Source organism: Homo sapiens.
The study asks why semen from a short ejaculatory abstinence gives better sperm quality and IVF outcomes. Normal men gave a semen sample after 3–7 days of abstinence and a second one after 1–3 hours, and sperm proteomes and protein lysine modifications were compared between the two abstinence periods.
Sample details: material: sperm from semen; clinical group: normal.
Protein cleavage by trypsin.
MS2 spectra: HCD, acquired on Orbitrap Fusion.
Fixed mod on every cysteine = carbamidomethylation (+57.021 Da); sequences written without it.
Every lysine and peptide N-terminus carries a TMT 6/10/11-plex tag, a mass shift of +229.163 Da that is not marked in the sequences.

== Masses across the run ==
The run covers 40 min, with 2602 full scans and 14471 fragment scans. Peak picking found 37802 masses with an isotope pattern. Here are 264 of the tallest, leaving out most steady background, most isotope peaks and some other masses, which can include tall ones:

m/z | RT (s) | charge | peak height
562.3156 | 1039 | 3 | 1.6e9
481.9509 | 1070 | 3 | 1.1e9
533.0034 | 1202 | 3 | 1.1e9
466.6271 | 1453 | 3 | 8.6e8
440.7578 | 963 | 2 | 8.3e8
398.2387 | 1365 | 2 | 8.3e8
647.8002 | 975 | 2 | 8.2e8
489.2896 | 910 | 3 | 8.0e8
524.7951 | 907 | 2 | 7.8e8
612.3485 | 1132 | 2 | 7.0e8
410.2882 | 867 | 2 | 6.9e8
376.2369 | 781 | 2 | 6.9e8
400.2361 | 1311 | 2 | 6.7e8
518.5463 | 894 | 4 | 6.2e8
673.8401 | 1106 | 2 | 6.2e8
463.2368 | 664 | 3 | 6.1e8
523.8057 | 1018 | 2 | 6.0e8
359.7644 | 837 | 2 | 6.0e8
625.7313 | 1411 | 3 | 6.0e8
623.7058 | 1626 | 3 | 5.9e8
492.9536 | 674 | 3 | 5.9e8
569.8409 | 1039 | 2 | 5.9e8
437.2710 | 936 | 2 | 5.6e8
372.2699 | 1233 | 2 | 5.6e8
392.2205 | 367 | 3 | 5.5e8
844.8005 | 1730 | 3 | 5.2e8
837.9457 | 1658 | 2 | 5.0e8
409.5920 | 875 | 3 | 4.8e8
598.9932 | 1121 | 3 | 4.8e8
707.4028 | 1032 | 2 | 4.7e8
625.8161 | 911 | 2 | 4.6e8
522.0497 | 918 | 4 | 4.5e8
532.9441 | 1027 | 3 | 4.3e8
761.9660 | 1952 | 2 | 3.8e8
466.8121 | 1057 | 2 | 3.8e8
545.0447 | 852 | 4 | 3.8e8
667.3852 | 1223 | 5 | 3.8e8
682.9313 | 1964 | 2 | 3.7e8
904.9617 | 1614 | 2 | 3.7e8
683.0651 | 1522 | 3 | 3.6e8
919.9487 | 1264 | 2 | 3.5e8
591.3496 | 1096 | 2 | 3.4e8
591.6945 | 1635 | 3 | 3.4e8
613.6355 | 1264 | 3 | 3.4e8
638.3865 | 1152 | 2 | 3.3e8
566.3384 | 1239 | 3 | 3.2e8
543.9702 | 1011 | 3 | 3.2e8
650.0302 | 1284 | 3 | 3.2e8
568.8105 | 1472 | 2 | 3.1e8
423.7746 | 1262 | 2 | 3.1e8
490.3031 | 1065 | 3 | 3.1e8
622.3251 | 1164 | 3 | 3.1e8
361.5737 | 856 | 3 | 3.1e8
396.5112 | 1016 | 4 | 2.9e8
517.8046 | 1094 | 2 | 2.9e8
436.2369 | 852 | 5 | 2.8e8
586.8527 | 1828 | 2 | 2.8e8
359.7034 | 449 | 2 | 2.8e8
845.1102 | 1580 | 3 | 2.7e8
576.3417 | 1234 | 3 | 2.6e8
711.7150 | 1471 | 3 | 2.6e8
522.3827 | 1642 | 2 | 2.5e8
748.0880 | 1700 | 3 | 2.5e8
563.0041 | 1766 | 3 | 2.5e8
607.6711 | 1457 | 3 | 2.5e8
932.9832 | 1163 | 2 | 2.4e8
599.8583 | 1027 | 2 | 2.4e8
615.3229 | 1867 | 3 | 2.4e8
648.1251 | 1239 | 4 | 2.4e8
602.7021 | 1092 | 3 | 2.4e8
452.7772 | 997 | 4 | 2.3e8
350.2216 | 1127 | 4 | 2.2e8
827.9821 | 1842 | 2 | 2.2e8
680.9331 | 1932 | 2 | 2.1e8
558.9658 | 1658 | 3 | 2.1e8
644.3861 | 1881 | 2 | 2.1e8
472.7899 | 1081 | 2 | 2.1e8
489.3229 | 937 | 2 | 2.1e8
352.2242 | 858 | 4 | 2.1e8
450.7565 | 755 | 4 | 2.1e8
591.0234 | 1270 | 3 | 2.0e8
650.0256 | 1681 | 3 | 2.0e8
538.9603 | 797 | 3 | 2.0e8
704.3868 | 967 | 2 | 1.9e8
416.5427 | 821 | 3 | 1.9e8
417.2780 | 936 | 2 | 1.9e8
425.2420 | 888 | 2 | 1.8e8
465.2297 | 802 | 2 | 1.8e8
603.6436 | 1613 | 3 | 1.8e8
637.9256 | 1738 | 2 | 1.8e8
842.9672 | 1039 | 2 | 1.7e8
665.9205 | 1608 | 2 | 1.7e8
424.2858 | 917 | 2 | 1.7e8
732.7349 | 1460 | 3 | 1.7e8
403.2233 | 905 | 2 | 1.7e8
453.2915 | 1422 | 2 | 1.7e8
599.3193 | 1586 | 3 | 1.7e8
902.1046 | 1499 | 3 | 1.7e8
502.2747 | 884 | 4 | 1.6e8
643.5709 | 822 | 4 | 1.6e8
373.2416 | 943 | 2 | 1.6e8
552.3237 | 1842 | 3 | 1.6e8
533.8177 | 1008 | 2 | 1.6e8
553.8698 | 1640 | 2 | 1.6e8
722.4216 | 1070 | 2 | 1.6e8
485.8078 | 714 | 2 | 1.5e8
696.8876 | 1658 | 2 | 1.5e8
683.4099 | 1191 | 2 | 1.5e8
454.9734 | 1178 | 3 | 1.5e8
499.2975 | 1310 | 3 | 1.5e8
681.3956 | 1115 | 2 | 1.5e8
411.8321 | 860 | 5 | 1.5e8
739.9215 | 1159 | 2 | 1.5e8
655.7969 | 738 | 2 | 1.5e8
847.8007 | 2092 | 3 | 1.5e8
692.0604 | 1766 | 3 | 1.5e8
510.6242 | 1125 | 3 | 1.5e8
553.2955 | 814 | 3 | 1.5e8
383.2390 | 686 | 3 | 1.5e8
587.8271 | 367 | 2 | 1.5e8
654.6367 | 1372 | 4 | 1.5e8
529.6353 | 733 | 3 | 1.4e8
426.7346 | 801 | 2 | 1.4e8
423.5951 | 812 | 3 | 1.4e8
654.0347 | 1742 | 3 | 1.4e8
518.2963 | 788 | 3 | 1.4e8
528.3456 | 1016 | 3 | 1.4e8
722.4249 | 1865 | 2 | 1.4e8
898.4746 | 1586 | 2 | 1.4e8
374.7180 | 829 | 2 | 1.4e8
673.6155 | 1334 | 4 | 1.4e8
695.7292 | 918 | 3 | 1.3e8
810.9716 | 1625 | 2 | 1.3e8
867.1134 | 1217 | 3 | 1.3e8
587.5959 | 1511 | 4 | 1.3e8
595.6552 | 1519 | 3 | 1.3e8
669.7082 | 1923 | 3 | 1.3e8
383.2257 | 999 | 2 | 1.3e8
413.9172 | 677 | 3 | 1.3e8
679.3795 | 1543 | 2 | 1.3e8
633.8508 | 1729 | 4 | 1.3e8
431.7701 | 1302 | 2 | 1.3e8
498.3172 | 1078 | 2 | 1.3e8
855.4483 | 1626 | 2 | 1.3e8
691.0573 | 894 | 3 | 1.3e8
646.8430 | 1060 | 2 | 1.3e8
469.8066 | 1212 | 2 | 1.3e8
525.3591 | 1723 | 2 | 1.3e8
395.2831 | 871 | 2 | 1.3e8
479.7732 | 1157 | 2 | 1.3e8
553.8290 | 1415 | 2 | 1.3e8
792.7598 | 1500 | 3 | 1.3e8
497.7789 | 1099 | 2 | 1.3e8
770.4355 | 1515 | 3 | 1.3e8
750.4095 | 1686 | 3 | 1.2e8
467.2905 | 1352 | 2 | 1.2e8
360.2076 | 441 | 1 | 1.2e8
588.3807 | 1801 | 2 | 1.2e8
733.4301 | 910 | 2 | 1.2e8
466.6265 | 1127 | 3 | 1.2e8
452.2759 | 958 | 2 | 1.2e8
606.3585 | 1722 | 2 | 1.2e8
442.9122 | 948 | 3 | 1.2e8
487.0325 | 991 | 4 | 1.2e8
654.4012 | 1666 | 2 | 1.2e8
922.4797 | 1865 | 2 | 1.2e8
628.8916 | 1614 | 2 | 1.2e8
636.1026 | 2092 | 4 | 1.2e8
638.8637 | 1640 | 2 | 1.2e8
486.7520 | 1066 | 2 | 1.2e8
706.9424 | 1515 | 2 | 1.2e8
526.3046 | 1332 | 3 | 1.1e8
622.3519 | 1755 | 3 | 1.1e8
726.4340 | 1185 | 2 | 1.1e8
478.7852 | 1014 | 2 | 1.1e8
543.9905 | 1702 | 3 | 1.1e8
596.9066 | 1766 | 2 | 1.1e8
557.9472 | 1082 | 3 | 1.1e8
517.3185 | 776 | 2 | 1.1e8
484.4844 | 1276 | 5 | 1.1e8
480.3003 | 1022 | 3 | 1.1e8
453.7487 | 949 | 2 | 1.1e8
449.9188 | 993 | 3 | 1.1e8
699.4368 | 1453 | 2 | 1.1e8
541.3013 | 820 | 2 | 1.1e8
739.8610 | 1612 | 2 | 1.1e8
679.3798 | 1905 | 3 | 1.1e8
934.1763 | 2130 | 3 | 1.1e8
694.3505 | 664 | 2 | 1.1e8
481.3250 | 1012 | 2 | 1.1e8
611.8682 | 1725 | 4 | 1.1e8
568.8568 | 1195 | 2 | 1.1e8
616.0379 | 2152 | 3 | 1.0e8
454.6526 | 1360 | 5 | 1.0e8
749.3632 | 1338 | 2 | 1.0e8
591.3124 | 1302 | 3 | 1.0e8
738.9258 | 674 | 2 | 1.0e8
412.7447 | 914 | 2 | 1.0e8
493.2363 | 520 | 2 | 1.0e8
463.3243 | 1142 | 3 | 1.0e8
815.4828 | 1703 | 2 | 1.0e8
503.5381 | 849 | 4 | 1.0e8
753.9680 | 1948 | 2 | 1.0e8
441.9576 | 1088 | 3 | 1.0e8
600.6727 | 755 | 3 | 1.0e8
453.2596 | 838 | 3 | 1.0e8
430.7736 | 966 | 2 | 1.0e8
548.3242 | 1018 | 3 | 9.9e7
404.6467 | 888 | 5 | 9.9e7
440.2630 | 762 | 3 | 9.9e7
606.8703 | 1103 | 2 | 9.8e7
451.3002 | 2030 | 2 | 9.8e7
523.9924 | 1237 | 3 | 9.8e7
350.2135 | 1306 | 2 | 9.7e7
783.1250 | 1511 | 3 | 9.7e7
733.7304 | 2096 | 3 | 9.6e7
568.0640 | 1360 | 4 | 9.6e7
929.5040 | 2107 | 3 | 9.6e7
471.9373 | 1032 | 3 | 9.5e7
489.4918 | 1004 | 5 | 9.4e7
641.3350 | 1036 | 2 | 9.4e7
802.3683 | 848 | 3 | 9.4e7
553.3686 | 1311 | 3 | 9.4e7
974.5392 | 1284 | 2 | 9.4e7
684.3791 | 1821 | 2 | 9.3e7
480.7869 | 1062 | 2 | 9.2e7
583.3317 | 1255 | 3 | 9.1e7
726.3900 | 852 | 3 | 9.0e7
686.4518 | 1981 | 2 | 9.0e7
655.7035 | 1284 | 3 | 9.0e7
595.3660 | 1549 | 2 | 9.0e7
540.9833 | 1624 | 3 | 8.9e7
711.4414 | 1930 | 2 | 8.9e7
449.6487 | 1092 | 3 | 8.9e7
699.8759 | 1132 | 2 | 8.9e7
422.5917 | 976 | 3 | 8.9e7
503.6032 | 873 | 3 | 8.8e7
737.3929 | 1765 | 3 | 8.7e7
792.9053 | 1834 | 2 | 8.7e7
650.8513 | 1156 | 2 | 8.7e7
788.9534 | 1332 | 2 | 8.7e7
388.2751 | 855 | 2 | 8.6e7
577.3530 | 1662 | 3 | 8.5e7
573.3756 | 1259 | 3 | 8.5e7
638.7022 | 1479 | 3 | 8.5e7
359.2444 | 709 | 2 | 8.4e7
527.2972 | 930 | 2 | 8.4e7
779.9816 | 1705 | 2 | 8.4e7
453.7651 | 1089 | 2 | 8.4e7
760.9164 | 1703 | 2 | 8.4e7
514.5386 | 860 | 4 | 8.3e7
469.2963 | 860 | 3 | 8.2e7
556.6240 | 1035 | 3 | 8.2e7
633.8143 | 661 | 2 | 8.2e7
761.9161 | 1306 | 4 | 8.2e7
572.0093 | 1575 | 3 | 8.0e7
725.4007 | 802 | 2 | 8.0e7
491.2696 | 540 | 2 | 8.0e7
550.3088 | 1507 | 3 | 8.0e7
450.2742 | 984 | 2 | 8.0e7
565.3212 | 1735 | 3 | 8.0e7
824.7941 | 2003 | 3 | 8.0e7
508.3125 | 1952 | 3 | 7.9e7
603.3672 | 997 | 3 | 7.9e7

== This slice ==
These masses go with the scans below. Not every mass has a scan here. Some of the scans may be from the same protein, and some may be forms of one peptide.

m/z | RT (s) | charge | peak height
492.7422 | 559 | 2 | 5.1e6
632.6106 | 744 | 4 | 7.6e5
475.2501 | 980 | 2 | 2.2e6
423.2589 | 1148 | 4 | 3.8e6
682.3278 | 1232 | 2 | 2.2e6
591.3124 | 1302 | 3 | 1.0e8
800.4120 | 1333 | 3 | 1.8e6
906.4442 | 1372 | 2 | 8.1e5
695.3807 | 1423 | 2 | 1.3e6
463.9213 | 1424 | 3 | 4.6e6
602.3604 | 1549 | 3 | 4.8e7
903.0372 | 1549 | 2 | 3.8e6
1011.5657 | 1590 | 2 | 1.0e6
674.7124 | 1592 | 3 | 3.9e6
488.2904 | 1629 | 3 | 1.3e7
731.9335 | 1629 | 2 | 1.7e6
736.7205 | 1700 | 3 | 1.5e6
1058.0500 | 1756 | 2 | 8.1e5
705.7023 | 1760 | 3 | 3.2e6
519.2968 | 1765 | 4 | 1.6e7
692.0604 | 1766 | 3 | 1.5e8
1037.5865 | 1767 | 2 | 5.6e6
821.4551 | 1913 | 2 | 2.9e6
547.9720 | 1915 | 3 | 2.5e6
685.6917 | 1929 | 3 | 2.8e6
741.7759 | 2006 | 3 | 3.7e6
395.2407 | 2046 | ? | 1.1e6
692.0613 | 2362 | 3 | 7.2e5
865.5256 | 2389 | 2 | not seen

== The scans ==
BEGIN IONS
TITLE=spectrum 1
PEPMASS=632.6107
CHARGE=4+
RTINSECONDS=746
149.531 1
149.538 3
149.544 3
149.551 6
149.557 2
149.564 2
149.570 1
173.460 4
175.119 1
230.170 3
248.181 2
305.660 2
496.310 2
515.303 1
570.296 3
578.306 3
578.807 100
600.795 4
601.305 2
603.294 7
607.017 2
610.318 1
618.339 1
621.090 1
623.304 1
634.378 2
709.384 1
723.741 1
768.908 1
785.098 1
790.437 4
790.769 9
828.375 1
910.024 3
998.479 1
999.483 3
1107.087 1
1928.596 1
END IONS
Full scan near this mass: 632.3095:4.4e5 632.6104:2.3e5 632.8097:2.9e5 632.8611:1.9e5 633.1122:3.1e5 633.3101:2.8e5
What it could be:
* EHNVPEEKDEKEK: 90%
From: Syntaxin-binding protein 5 (STXBP5, Q5T5C0)
Assigned peaks: 496.310 -> y4^2 | 910.024 -> y9^2 | 607.017 -> y9^3 | 723.741 -> y12^3 | 610.318 -> b3 | 305.660 -> b3^2 | 709.384 -> b4 | 768.908 -> b9^2 | 230.170 -> tag ion

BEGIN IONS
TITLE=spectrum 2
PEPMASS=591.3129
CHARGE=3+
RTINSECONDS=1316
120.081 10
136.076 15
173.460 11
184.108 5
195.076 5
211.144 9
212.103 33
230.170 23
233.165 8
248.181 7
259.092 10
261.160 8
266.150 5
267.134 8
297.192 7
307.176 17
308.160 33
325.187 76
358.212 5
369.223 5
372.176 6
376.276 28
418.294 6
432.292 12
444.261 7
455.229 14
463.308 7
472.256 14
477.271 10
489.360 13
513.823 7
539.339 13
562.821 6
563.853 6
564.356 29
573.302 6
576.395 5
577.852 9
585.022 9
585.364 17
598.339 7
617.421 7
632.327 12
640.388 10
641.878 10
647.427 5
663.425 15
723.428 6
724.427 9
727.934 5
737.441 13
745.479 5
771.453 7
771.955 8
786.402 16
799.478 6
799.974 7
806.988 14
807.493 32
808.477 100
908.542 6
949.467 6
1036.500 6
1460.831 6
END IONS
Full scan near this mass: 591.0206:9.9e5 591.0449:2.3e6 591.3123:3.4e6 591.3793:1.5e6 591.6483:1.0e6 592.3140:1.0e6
What it could be: unidentified

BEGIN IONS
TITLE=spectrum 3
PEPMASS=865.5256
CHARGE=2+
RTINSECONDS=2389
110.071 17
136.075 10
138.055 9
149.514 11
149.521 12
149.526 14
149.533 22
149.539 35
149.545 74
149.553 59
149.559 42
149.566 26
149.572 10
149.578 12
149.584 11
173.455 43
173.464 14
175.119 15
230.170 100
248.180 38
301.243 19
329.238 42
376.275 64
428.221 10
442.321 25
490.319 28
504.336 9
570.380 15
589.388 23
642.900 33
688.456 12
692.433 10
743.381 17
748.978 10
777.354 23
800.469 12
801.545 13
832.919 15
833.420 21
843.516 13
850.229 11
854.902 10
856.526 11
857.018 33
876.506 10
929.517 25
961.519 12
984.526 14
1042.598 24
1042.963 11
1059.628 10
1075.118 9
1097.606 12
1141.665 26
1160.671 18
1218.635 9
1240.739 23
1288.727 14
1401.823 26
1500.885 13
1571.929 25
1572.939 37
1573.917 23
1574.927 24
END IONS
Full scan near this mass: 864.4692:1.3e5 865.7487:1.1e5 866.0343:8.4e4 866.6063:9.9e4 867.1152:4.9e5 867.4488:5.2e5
What it could be: unassigned

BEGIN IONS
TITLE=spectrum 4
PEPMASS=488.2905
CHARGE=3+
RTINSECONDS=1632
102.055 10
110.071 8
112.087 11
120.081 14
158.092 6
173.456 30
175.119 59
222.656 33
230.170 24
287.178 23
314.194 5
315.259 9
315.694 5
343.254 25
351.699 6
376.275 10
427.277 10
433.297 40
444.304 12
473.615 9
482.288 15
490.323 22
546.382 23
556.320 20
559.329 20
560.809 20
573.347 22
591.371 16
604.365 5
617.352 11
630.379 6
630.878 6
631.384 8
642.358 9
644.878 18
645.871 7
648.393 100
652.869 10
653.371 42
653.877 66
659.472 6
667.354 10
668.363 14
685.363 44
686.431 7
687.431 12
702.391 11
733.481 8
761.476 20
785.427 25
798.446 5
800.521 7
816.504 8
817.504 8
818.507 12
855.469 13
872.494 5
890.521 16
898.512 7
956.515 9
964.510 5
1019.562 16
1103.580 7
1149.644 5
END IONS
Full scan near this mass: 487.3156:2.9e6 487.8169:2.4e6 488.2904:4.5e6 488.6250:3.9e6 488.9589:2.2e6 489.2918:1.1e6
What it could be:
* LFTGIEELRR: 99%
From: Testis-specific serine kinase substrate (TSKS, Q9UJT2)
Assigned peaks: 175.119 -> y1 | 444.304 -> y3 | 222.656 -> y3^2 | 573.347 -> y4 | 287.178 -> y4^2 | 702.391 -> y5 | 351.699 -> y5^2 | 872.494 -> y7 | 560.809 -> y9^2 | 343.254 -> b1 | 490.323 -> b2 | 591.371 -> b3 | 648.393 -> b4 | 761.476 -> b5 | 890.521 -> b6 | 1019.562 -> b7 | 644.878 -> b9^2 | 158.092 -> y1-NH3 | 314.194 -> y2-NH3 | 427.277 -> y3-NH3 | 556.320 -> y4-NH3 | 685.363 -> y5-NH3 | 798.446 -> y6-NH3 | 855.469 -> y7-NH3 | 956.515 -> y8-NH3 | 1103.580 -> y9-NH3 | 630.379 -> b4-H2O | 315.259 -> a1 | 733.481 -> a5 | 482.288 -> precursor-H2O^3 | 102.055 -> imm E | 112.087 -> imm R-NH3 | 120.081 -> imm F | 230.170 -> tag ion

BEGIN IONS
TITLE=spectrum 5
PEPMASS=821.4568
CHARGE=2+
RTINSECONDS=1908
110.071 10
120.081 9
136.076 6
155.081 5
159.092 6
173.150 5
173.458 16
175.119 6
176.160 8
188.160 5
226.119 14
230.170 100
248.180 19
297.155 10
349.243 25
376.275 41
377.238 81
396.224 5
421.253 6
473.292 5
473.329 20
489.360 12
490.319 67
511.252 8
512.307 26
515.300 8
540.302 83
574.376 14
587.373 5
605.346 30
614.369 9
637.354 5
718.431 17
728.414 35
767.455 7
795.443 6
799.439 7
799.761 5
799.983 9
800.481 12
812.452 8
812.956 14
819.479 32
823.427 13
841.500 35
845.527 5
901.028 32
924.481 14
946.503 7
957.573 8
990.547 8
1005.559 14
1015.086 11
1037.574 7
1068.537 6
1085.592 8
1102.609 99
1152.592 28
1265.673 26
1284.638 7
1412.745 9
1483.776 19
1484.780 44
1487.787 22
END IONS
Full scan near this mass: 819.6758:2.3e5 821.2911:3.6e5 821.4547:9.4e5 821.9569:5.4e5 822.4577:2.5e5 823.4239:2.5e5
What it could be:
* FYPWTIDNK: 99%
From: Alpha- and gamma-adaptin-binding protein p34 (AAGAB, Q6PD74)
Assigned peaks: 376.275 -> y1 | 490.319 -> y2 | 605.346 -> y3 | 718.431 -> y4 | 819.479 -> y5 | 1005.559 -> y6 | 1102.609 -> y7 | 1265.673 -> y8 | 377.238 -> b1 | 540.302 -> b2 | 637.354 -> b3 | 823.427 -> b4 | 924.481 -> b5 | 1037.574 -> b6 | 1152.592 -> b7 | 473.292 -> y2-NH3 | 1085.592 -> y7-NH3 | 349.243 -> a1 | 512.307 -> a2 | 795.443 -> a4 | 812.452 -> precursor-H2O^2 | 120.081 -> imm F | 136.076 -> imm Y | 159.092 -> imm W | 230.170 -> tag ion | 812.956 -> precursor-H2O^2 iso1

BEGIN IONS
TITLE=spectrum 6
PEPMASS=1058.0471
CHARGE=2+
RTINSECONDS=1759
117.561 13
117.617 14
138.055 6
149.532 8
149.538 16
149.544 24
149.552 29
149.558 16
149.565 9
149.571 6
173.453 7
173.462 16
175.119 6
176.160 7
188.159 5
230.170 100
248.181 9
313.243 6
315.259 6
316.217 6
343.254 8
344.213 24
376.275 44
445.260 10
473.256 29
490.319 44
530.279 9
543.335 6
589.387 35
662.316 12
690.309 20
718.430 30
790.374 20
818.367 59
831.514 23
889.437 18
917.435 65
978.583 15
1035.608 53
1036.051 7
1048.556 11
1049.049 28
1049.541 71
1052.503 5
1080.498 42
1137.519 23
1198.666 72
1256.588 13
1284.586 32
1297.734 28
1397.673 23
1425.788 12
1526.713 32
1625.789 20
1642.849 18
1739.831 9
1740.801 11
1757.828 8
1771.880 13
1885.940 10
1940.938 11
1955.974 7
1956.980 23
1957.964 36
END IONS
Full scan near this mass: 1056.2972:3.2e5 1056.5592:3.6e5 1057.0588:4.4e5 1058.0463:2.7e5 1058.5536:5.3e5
What it could be:
* NEGCQVYGFLEVNK: 99%
From: Endoplasmic reticulum-Golgi intermediate compartment protein 3 (ERGIC3, Q9Y282)
Assigned peaks: 376.275 -> y1 | 490.319 -> y2 | 589.387 -> y3 | 718.430 -> y4 | 831.514 -> y5 | 978.583 -> y6 | 1035.608 -> y7 | 1198.666 -> y8 | 1297.734 -> y9 | 1425.788 -> y10 | 1642.849 -> y12 | 1771.880 -> y13 | 344.213 -> b1 | 473.256 -> b2 | 530.279 -> b3 | 690.309 -> b4 | 818.367 -> b5 | 917.435 -> b6 | 1080.498 -> b7 | 1137.519 -> b8 | 1284.586 -> b9 | 1397.673 -> b10 | 1526.713 -> b11 | 1625.789 -> b12 | 1739.831 -> b13 | 316.217 -> a1 | 445.260 -> a2 | 662.316 -> a4 | 790.374 -> a5 | 889.437 -> a6 | 1052.503 -> a7 | 1256.588 -> a9 | 1049.049 -> precursor-H2O^2 | 1049.541 -> precursor-NH3^2 | 230.170 -> tag ion

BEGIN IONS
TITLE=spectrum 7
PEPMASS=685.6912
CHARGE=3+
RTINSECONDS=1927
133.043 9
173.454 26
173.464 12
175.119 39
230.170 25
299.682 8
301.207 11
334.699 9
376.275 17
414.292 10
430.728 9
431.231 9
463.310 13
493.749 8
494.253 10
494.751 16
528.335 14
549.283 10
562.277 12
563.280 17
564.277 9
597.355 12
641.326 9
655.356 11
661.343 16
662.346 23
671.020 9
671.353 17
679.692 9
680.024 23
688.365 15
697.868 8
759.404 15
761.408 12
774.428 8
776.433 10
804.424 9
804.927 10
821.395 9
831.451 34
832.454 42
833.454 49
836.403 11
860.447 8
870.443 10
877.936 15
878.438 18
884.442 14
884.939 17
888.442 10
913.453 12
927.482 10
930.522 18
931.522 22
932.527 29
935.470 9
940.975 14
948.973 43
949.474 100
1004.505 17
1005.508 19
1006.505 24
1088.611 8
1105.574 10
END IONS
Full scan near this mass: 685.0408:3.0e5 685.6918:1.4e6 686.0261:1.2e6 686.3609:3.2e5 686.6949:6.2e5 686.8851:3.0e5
What it could be: no peptide assigned

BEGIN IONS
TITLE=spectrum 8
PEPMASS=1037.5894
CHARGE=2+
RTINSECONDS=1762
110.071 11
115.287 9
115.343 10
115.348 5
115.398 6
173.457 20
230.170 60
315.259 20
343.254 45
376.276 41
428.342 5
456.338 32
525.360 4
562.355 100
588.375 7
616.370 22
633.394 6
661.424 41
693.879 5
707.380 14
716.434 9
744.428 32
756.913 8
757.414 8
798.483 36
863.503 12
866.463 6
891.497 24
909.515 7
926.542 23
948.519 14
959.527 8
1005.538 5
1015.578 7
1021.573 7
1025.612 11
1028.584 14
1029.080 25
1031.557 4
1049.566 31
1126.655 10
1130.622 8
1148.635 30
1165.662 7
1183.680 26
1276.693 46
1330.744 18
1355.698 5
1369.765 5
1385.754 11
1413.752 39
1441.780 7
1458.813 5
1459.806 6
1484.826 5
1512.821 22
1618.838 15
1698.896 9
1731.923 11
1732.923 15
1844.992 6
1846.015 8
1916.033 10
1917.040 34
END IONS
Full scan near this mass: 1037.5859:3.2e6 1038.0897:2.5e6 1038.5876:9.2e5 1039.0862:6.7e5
What it could be:
* LLCQFGTVQHVWK: 99%
From: CD177 antigen (CD177, Q8N6Q3)
Assigned peaks: 376.276 -> y1 | 562.355 -> y2 | 661.424 -> y3 | 798.483 -> y4 | 926.542 -> y5 | 1025.612 -> y6 | 1126.655 -> y7 | 1183.680 -> y8 | 1330.744 -> y9 | 1458.813 -> y10 | 1618.838 -> y11 | 1731.923 -> y12 | 866.463 -> y12^2 | 343.254 -> b1 | 456.338 -> b2 | 616.370 -> b3 | 744.428 -> b4 | 891.497 -> b5 | 948.519 -> b6 | 1049.566 -> b7 | 1148.635 -> b8 | 1276.693 -> b9 | 1413.752 -> b10 | 707.380 -> b10^2 | 1512.821 -> b11 | 756.913 -> b11^2 | 1698.896 -> b12 | 909.515 -> y5-NH3 | 1165.662 -> y8-H2O | 1441.780 -> y10-NH3 | 1031.557 -> b7-H2O | 1130.622 -> b8-H2O | 315.259 -> a1 | 428.342 -> a2 | 588.375 -> a3 | 716.434 -> a4 | 863.503 -> a5 | 1021.573 -> a7 | 1385.754 -> a10 | 1484.826 -> a11 | 1028.584 -> precursor-H2O^2 | 1029.080 -> precursor-NH3^2 | 110.071 -> imm H | 230.170 -> tag ion | 757.414 -> b11^2 iso1 | 1459.806 -> y10 iso1 | 1732.923 -> y12 iso1

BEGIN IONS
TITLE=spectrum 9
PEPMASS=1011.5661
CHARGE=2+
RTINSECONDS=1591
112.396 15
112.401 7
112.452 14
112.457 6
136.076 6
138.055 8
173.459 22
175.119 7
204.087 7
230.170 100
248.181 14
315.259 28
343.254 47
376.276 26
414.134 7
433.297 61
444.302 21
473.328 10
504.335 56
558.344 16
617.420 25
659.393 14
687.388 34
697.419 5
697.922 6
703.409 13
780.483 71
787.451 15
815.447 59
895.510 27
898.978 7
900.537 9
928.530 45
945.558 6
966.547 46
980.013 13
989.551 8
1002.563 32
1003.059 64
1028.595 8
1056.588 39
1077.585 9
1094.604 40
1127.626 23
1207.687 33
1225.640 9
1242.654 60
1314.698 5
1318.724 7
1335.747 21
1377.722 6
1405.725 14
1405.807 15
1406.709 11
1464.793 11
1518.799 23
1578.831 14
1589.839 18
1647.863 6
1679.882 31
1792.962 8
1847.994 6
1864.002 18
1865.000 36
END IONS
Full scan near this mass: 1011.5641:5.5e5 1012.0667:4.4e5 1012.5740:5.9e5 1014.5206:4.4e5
What it could be:
* ITNEQLQADYLAGK: 99%
From: Cilia- and flagella-associated protein 263 (CFAP263, Q9H0I3)
Assigned peaks: 376.276 -> y1 | 433.297 -> y2 | 504.335 -> y3 | 617.420 -> y4 | 780.483 -> y5 | 895.510 -> y6 | 966.547 -> y7 | 1094.604 -> y8 | 1207.687 -> y9 | 1335.747 -> y10 | 1464.793 -> y11 | 1578.831 -> y12 | 1679.882 -> y13 | 343.254 -> b1 | 444.302 -> b2 | 558.344 -> b3 | 687.388 -> b4 | 815.447 -> b5 | 928.530 -> b6 | 1056.588 -> b7 | 1127.626 -> b8 | 1242.654 -> b9 | 1405.725 -> b10 | 1518.799 -> b11 | 1589.839 -> b12 | 1077.585 -> y8-NH3 | 1318.724 -> y10-NH3 | 315.259 -> a1 | 659.393 -> a4 | 787.451 -> a5 | 900.537 -> a6 | 1028.595 -> a7 | 1377.722 -> a10 | 1002.563 -> precursor-H2O^2 | 1003.059 -> precursor-NH3^2 | 136.076 -> imm Y | 230.170 -> tag ion

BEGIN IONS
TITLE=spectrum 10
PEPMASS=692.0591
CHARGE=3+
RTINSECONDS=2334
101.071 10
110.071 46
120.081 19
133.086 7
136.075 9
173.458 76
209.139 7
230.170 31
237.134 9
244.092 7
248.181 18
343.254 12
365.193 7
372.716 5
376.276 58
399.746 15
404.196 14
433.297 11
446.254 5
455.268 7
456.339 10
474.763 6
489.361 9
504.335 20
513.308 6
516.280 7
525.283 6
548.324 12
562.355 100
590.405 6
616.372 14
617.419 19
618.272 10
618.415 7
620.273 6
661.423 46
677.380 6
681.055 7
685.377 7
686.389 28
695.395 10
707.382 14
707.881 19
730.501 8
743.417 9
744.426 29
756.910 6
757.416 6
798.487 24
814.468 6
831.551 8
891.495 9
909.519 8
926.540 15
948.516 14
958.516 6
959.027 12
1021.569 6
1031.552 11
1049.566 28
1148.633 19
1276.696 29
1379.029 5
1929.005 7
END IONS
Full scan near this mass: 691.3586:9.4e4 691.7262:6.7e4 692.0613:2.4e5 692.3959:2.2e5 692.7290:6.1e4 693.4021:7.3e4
Same neutral mass as scan 8, in a different charge state, but 10 min later. Recurring here: scan 8's b9, b10^2, b11^2, y1, y2, y3, y4 and y5.
What it could be:
* LLCQFGTVQHVWK: 99%
From: CD177 antigen (CD177, Q8N6Q3)
Assigned peaks: 376.276 -> y1 | 562.355 -> y2 | 661.423 -> y3 | 798.487 -> y4 | 399.746 -> y4^2 | 926.540 -> y5 | 513.308 -> y6^2 | 343.254 -> b1 | 456.339 -> b2 | 616.372 -> b3 | 744.426 -> b4 | 891.495 -> b5 | 948.516 -> b6 | 1049.566 -> b7 | 1148.633 -> b8 | 1276.696 -> b9 | 707.382 -> b10^2 | 756.910 -> b11^2 | 909.519 -> y5-NH3 | 1031.552 -> b7-H2O | 1021.569 -> a7 | 686.389 -> precursor-NH3^3 | 209.139 -> internal HV-CO | 237.134 -> internal HV | 365.193 -> internal VQH | 101.071 -> imm Q | 110.071 -> imm H | 120.081 -> imm F | 230.170 -> tag ion | 707.881 -> b10^2 iso1 | 757.416 -> b11^2 iso1

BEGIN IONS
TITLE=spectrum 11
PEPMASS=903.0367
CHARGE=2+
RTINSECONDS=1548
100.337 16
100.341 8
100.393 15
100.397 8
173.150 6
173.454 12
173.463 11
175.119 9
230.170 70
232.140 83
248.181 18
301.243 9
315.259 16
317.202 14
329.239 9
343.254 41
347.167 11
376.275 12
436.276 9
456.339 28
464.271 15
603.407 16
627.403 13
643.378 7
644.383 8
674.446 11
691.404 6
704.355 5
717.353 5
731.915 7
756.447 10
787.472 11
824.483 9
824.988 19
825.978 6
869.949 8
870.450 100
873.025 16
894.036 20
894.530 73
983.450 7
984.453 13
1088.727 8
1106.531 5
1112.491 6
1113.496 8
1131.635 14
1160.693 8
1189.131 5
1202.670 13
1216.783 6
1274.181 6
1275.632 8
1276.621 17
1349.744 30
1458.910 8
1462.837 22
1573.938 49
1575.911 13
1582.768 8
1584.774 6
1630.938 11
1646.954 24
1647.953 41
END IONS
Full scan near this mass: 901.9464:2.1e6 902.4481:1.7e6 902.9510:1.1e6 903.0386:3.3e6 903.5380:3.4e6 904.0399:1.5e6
What it could be:
* LIFAGKQLEDGR: 99%
From: Ubiquitin-ribosomal protein eS31 fusion protein (RPS27A, P62979) (or a close relative)
Assigned peaks: 175.119 -> y1 | 232.140 -> y2 | 347.167 -> y3 | 717.353 -> y6 | 1131.635 -> y8 | 1202.670 -> y9 | 1349.744 -> y10 | 731.915 -> y11^2 | 343.254 -> b1 | 456.339 -> b2 | 603.407 -> b3 | 674.446 -> b4 | 1088.727 -> b6 | 1216.783 -> b7 | 1458.910 -> b9 | 1573.938 -> b10 | 787.472 -> b10^2 | 315.259 -> a1 | 894.036 -> precursor-H2O^2 | 894.530 -> precursor-NH3^2 | 230.170 -> tag ion

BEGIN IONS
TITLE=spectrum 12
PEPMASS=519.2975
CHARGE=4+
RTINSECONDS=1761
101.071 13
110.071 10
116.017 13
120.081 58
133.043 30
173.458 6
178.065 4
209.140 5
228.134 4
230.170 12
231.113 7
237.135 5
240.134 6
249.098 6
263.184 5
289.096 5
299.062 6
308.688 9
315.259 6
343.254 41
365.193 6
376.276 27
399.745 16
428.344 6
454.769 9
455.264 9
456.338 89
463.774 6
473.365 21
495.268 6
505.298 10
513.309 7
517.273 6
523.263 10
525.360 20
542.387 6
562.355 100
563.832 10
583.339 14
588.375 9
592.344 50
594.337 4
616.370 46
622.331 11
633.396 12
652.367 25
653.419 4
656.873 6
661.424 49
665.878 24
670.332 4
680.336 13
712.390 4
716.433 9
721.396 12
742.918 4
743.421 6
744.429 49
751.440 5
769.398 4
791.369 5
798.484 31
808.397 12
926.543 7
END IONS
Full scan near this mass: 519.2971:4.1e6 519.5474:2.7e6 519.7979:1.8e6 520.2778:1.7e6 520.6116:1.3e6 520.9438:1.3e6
The same neutral mass as scan 8, at another charge and at about the same time. The peaks in common include scan 8's b2, b3, b4, y1, y2, y3, y4 and y5.
What it could be:
* LLCQFGTVQHVWK: 99%
From: CD177 antigen (CD177, Q8N6Q3)
Assigned peaks: 376.276 -> y1 | 562.355 -> y2 | 661.424 -> y3 | 798.484 -> y4 | 399.745 -> y4^2 | 926.543 -> y5 | 463.774 -> y5^2 | 513.309 -> y6^2 | 563.832 -> y7^2 | 592.344 -> y8^2 | 665.878 -> y9^2 | 343.254 -> b1 | 456.338 -> b2 | 616.370 -> b3 | 744.429 -> b4 | 455.264 -> y5-NH3^2 | 583.339 -> y8-H2O^2 | 656.873 -> y9-H2O^2 | 721.396 -> y10-NH3^2 | 315.259 -> a1 | 428.344 -> a2 | 588.375 -> a3 | 716.433 -> a4 | 209.140 -> internal HV-CO | 228.134 -> internal VQ | 237.135 -> internal HV | 289.096 -> internal CQ | 365.193 -> internal VQH | 101.071 -> imm Q | 110.071 -> imm H | 120.081 -> imm F | 133.043 -> imm C(cam) | 230.170 -> tag ion

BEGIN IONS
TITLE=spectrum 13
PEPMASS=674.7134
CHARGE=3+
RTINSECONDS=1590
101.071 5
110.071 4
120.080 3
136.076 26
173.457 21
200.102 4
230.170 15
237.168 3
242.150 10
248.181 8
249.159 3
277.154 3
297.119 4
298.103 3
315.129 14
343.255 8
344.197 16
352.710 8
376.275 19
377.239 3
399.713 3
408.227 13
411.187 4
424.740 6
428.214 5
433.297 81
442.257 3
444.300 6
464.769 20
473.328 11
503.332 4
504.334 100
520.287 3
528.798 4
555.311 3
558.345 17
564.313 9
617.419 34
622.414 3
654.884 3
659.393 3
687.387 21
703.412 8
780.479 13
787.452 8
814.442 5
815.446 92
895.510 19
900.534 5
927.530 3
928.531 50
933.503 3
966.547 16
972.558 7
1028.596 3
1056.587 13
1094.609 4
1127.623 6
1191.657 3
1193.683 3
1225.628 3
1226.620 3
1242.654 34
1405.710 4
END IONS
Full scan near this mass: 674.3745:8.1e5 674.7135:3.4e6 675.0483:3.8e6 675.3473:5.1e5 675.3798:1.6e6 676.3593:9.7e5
Same neutral mass as scan 9, in a different charge state and at about the same time. Recurring here: that scan's y1, y2, y3, y4, y5, y6, y7 and y8.
What it could be:
* ITNEQLQADYLAGK: 99%
From: Cilia- and flagella-associated protein 263 (CFAP263, Q9H0I3)
Assigned peaks: 376.275 -> y1 | 433.297 -> y2 | 504.334 -> y3 | 617.419 -> y4 | 780.479 -> y5 | 895.510 -> y6 | 966.547 -> y7 | 1094.609 -> y8 | 343.255 -> b1 | 444.300 -> b2 | 558.345 -> b3 | 687.387 -> b4 | 815.446 -> b5 | 928.531 -> b6 | 1056.587 -> b7 | 1127.623 -> b8 | 1242.654 -> b9 | 1405.710 -> b10 | 1225.628 -> b9-NH3 | 659.393 -> a4 | 787.452 -> a5 | 900.534 -> a6 | 1028.596 -> a7 | 200.102 -> internal QA | 242.150 -> internal QL | 249.159 -> internal YL-CO | 277.154 -> internal YL | 315.129 -> internal QAD | 428.214 -> internal LQAD | 101.071 -> imm Q | 136.076 -> imm Y | 230.170 -> tag ion

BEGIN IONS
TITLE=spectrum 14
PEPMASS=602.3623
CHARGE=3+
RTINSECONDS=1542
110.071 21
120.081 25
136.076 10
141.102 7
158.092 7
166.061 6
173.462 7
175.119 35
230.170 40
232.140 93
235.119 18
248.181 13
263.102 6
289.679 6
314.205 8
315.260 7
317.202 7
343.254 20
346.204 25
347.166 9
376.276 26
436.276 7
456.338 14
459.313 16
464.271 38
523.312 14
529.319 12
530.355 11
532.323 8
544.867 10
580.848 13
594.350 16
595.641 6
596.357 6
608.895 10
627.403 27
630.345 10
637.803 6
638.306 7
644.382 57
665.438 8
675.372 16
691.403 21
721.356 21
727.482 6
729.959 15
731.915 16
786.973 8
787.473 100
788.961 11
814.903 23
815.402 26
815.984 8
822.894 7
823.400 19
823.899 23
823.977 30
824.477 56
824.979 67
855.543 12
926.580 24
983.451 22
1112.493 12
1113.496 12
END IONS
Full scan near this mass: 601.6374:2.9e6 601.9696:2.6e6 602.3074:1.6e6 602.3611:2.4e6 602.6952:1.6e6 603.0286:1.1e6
The same neutral mass as scan 11, in a different charge state and at about the same time. Recurring here: scan 11's b1, b2, b10^2, y1, y2, y3 and y11^2.
What it could be:
* LIFAGKQLEDGR: 99%
From: Ubiquitin-ribosomal protein eS31 fusion protein (RPS27A, P62979) (or a close relative)
Assigned peaks: 175.119 -> y1 | 232.140 -> y2 | 347.166 -> y3 | 675.372 -> y10^2 | 731.915 -> y11^2 | 343.254 -> b1 | 456.338 -> b2 | 544.867 -> b6^2 | 608.895 -> b7^2 | 665.438 -> b8^2 | 729.959 -> b9^2 | 787.473 -> b10^2 | 815.984 -> b11^2 | 158.092 -> y1-NH3 | 315.260 -> a1 | 596.357 -> precursor-H2O^3 | 120.081 -> imm F | 230.170 -> tag ion

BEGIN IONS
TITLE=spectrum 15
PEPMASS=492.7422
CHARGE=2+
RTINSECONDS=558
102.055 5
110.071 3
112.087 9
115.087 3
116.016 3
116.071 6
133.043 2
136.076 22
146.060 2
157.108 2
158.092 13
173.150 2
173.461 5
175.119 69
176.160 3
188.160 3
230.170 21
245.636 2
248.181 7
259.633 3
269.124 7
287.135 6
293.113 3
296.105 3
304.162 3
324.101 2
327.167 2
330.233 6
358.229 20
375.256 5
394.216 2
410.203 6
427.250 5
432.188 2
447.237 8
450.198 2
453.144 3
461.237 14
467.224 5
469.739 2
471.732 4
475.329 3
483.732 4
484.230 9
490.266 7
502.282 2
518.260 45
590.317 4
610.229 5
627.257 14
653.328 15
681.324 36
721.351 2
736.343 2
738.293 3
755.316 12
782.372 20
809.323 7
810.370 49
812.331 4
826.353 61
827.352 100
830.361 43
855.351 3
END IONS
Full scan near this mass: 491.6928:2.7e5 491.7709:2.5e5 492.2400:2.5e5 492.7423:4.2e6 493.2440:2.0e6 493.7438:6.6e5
What it could be: none found

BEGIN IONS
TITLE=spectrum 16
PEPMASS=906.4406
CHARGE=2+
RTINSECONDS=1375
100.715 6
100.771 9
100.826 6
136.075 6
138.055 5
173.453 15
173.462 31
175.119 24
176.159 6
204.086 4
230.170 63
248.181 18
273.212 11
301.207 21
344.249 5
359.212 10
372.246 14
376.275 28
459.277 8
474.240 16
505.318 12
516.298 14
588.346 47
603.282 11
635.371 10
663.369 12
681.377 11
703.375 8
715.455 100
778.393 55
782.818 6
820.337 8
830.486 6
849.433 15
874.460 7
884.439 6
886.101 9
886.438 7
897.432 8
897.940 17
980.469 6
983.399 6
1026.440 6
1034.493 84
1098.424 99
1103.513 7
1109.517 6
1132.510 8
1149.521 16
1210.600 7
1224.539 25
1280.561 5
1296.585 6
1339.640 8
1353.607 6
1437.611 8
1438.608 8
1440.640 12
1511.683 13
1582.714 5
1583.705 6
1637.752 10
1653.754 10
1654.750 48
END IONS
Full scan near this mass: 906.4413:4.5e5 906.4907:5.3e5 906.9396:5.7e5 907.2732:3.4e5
What it could be:
* AASGFN(deam)AMEDAQTLR: 99%
From: Annexin A4 (ANXA4, P09525)
Assigned peaks: 175.119 -> y1 | 588.346 -> y5 | 703.375 -> y6 | 1034.493 -> y9 | 1149.521 -> y10 | 1296.585 -> y11 | 1353.607 -> y12 | 1440.640 -> y13 | 1511.683 -> y14 | 301.207 -> b1 | 372.246 -> b2 | 459.277 -> b3 | 516.298 -> b4 | 663.369 -> b5 | 778.393 -> b6 | 849.433 -> b7 | 980.469 -> b8 | 1109.517 -> b9 | 1224.539 -> b10 | 1637.752 -> b14 | 273.212 -> a1 | 344.249 -> a2 | 635.371 -> a5 | 897.432 -> precursor-H2O^2 | 230.170 -> tag ion

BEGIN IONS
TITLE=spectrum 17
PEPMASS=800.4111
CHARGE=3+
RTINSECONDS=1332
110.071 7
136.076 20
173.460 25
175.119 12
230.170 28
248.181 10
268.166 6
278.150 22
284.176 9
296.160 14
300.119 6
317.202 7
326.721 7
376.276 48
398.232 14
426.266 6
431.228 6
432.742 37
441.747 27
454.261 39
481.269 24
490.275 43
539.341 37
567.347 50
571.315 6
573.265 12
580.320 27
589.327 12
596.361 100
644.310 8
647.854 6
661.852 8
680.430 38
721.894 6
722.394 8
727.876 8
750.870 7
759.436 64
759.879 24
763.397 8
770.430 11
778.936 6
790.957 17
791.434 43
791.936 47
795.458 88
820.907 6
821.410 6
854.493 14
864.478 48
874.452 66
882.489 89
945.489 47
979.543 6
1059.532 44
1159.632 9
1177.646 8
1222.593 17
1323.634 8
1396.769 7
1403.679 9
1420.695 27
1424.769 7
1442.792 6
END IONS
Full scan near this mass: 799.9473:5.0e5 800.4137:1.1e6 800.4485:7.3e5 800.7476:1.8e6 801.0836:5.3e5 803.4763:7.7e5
What it could be:
* SHLIDSPPTYNADYGYK: 99%
From: Prostaglandin G/H synthase 2 (PTGS2, P35354)
Assigned peaks: 376.276 -> y1 | 539.341 -> y2 | 596.361 -> y3 | 874.452 -> y5 | 945.489 -> y6 | 1059.532 -> y7 | 1222.593 -> y8 | 1323.634 -> y9 | 1420.695 -> y10 | 317.202 -> b1 | 454.261 -> b2 | 567.347 -> b3 | 284.176 -> b3^2 | 680.430 -> b4 | 795.458 -> b5 | 398.232 -> b5^2 | 882.489 -> b6 | 441.747 -> b6^2 | 979.543 -> b7 | 490.275 -> b7^2 | 1177.646 -> b9 | 589.327 -> b9^2 | 727.876 -> b11^2 | 763.397 -> b12^2 | 820.907 -> b13^2 | 1403.679 -> y10-NH3 | 750.870 -> y11-NH3^2 | 864.478 -> b6-H2O | 432.742 -> b6-H2O^2 | 481.269 -> b7-H2O^2 | 1159.632 -> b9-H2O | 580.320 -> b9-H2O^2 | 661.852 -> b10-H2O^2 | 426.266 -> a2 | 854.493 -> a6 | 278.150 -> internal PPT-H2O | 296.160 -> internal PPT | 300.119 -> internal DSP | 573.265 -> internal PPTYN | 110.071 -> imm H | 136.076 -> imm Y | 230.170 -> tag ion | 821.410 -> b13^2 iso1

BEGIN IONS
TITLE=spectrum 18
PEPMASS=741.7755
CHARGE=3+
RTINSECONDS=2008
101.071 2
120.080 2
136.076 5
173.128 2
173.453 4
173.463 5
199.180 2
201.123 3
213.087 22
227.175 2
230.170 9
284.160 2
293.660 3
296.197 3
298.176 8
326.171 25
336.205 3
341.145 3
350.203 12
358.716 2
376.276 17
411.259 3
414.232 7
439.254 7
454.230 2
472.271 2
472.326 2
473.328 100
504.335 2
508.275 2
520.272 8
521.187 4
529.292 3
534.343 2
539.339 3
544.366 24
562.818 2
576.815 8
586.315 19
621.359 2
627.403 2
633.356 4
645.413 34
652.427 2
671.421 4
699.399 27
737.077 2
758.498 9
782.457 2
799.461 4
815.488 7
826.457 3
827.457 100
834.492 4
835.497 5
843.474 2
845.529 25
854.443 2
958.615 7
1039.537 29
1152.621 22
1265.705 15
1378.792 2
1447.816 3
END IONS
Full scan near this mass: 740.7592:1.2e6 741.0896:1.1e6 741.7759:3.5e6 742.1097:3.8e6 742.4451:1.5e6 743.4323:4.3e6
What it could be:
* GNAGGIQPDLLISLTAPK: 99%
From: NAD(P)H-hydrate epimerase (NAXE, Q8NCW5)
Assigned peaks: 376.276 -> y1 | 473.328 -> y2 | 544.366 -> y3 | 645.413 -> y4 | 758.498 -> y5 | 845.529 -> y6 | 958.615 -> y7 | 472.271 -> b3 | 529.292 -> b4 | 586.315 -> b5 | 699.399 -> b6 | 827.457 -> b7 | 1039.537 -> b9 | 1152.621 -> b10 | 1265.705 -> b11 | 1378.792 -> b12 | 627.403 -> y4-H2O | 1447.816 -> b13-H2O | 799.461 -> a7 | 173.128 -> internal IS-CO | 199.180 -> internal LL-CO | 201.123 -> internal IS | 213.087 -> internal PD | 227.175 -> internal LL | 326.171 -> internal PDL | 341.145 -> internal QPD | 439.254 -> internal PDLL | 454.230 -> internal IQPD | 101.071 -> imm Q | 230.170 -> tag ion

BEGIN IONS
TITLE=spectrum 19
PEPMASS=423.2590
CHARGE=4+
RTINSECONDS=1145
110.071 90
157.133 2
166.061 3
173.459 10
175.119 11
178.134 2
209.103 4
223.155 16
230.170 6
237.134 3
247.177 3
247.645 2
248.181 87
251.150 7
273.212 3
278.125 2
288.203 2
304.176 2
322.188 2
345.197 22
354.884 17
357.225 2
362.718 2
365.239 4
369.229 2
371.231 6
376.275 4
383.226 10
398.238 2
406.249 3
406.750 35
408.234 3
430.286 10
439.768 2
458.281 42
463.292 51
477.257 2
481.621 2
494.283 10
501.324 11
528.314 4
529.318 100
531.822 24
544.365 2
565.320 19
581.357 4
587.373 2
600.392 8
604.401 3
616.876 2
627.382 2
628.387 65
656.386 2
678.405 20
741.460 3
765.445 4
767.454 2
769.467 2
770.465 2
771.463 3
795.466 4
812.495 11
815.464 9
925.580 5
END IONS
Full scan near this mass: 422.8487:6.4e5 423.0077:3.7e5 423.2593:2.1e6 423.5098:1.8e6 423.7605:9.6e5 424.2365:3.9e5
What it could be:
* VLADLAIYEPK: 45%
From: Large ribosomal subunit protein bL20m (MRPL20, Q9BYC9), if the peptide is right
Assigned peaks: 376.275 -> y1 | 765.445 -> y4 | 383.226 -> y4^2 | 439.768 -> y5^2 | 531.822 -> y7^2 | 628.387 -> b4 | 741.460 -> b5 | 812.495 -> b6 | 925.580 -> b7 | 600.392 -> a4 | 230.170 -> tag ion

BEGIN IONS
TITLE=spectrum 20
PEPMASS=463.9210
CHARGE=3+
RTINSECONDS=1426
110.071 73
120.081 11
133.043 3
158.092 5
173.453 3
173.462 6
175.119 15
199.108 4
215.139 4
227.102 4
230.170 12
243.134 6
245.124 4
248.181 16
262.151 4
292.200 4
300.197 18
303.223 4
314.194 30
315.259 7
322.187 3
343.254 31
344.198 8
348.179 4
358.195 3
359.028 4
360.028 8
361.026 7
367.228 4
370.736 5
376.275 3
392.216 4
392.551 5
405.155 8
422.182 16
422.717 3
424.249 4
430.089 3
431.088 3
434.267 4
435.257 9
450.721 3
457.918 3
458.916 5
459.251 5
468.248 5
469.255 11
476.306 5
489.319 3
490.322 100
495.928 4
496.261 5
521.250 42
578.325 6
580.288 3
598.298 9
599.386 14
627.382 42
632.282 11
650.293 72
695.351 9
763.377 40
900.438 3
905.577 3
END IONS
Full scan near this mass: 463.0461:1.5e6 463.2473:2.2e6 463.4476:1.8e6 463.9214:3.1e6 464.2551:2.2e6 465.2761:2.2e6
What it could be:
* IFHLEVCSR: 99%
From: Signal transducing adapter molecule 1 (STAM, Q92783) (or a close relative)
Assigned peaks: 175.119 -> y1 | 262.151 -> y2 | 422.182 -> y3 | 521.250 -> y4 | 650.293 -> y5 | 763.377 -> y6 | 900.438 -> y7 | 450.721 -> y7^2 | 343.254 -> b1 | 490.322 -> b2 | 627.382 -> b3 | 314.194 -> b3^2 | 370.736 -> b4^2 | 435.257 -> b5^2 | 158.092 -> y1-NH3 | 245.124 -> y2-NH3 | 405.155 -> y3-NH3 | 632.282 -> y5-H2O | 315.259 -> a1 | 599.386 -> a3 | 457.918 -> precursor-H2O^3 | 215.139 -> internal LE-CO | 243.134 -> internal LE | 110.071 -> imm H | 120.081 -> imm F | 133.043 -> imm C(cam) | 230.170 -> tag ion

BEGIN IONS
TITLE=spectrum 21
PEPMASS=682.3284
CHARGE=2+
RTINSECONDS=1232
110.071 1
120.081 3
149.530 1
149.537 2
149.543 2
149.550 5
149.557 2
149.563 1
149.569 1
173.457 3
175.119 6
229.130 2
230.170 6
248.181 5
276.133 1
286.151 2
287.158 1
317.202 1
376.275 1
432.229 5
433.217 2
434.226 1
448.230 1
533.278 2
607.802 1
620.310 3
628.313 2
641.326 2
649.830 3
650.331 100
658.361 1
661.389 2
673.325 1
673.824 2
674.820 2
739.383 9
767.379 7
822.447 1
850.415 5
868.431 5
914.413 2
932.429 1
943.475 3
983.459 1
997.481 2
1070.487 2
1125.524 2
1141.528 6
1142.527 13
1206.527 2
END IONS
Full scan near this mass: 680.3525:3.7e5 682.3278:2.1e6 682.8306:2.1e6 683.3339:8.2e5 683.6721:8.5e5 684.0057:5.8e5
What it could be:
* SDTSFM(ox)FQR: 99%
From: Annexin A4 (ANXA4, P09525)
Assigned peaks: 175.119 -> y1 | 932.429 -> y7 | 317.202 -> b1 | 432.229 -> b2 | 533.278 -> b3 | 620.310 -> b4 | 767.379 -> b5 | 914.413 -> b6 | 286.151 -> y2-NH3 | 433.217 -> y3-NH3 | 868.431 -> y7-CH4SO | 983.459 -> y8-CH4SO | 850.415 -> b6-CH4SO | 997.481 -> b7-CH4SO | 739.383 -> a5 | 650.331 -> precursor-CH4SO^2 | 673.325 -> precursor-H2O^2 | 120.081 -> imm F | 230.170 -> tag ion | 673.824 -> precursor-H2O^2 iso1

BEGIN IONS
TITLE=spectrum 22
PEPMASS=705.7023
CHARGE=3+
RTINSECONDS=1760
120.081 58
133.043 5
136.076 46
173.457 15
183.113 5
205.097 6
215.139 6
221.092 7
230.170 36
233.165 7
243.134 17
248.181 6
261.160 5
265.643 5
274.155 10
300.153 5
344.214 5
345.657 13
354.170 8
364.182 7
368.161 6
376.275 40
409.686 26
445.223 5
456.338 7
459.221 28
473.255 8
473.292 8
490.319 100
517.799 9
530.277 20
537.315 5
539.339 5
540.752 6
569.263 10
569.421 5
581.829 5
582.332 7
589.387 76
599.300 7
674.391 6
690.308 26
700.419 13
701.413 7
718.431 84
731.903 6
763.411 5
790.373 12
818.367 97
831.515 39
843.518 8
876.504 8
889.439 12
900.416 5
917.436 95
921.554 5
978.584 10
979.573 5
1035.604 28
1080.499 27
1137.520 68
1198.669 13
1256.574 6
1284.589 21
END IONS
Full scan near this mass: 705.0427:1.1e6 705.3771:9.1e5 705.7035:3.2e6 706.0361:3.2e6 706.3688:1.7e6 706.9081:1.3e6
Same neutral mass as scan 6, in a different charge state and at about the same time. Shared peaks include that scan's y1, y2, y3, y4, y5, y6, y7 and y8.
What it could be:
* NEGCQVYGFLEVNK: 99%
From: Endoplasmic reticulum-Golgi intermediate compartment protein 3 (ERGIC3, Q9Y282)
Assigned peaks: 376.275 -> y1 | 490.319 -> y2 | 589.387 -> y3 | 718.431 -> y4 | 831.515 -> y5 | 978.584 -> y6 | 1035.604 -> y7 | 1198.669 -> y8 | 344.214 -> b1 | 473.255 -> b2 | 530.277 -> b3 | 690.308 -> b4 | 818.367 -> b5 | 917.436 -> b6 | 1080.499 -> b7 | 1137.520 -> b8 | 1284.589 -> b9 | 473.292 -> y2-NH3 | 700.419 -> y4-H2O | 900.416 -> b6-NH3 | 790.373 -> a5 | 889.439 -> a6 | 205.097 -> internal GF | 215.139 -> internal LE-CO | 221.092 -> internal YG | 233.165 -> internal FL-CO | 243.134 -> internal LE | 261.160 -> internal FL | 368.161 -> internal YGF | 120.081 -> imm F | 133.043 -> imm C(cam) | 136.076 -> imm Y | 230.170 -> tag ion

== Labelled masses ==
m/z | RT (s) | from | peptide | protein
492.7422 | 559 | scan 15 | unassigned | -
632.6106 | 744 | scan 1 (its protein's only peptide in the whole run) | EHNVPEEKDEKEK | STXBP5 (rests on one peptide)
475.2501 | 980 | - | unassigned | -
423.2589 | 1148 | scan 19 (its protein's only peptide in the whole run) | VLADLAIYEPK (only a guess) | MRPL20, if the peptide is right (rests on one peptide)
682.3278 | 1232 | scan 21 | SDTSFM(ox)FQR | ANXA4
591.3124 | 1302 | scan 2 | unassigned | -
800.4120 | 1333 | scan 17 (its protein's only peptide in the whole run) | SHLIDSPPTYNADYGYK | PTGS2 (rests on one peptide)
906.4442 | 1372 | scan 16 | AASGFN(deam)AMEDAQTLR | ANXA4
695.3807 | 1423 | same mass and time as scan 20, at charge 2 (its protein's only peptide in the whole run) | IFHLEVCSR | STAM (or a close relative) (rests on one peptide)
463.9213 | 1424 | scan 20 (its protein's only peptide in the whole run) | IFHLEVCSR | STAM (or a close relative) (rests on one peptide)
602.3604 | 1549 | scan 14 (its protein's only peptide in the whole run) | LIFAGKQLEDGR | RPS27A (or a close relative) (rests on one peptide)
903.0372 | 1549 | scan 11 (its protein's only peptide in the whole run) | LIFAGKQLEDGR | RPS27A (or a close relative) (rests on one peptide)
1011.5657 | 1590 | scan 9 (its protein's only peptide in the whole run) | ITNEQLQADYLAGK | CFAP263 (rests on one peptide)
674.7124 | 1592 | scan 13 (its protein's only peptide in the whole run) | ITNEQLQADYLAGK | CFAP263 (rests on one peptide)
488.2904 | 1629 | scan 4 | LFTGIEELRR | TSKS
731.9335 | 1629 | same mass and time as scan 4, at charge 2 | LFTGIEELRR | TSKS
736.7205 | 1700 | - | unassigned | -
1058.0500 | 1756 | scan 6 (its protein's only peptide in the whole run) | NEGCQVYGFLEVNK | ERGIC3 (rests on one peptide)
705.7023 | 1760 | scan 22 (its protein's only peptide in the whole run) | NEGCQVYGFLEVNK | ERGIC3 (rests on one peptide)
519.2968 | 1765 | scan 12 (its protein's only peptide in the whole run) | LLCQFGTVQHVWK | CD177 (rests on one peptide)
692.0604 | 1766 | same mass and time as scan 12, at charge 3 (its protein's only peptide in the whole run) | LLCQFGTVQHVWK | CD177 (rests on one peptide)
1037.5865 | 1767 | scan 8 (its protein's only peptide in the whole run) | LLCQFGTVQHVWK | CD177 (rests on one peptide)
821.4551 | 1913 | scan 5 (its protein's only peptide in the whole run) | FYPWTIDNK | AAGAB (rests on one peptide)
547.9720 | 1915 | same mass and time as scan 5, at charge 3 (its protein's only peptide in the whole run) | FYPWTIDNK | AAGAB (rests on one peptide)
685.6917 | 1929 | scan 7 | unassigned | -
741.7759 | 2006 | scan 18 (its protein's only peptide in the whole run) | GNAGGIQPDLLISLTAPK | NAXE (rests on one peptide)
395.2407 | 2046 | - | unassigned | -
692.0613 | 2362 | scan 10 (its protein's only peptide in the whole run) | LLCQFGTVQHVWK | CD177 (rests on one peptide)
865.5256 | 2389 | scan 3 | unassigned | -

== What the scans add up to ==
- Scans 16 and 21: 2 peptides of Annexin A4 (ANXA4, P09525). These scans cover residues 10-24 and 142-150 of its 319 residues.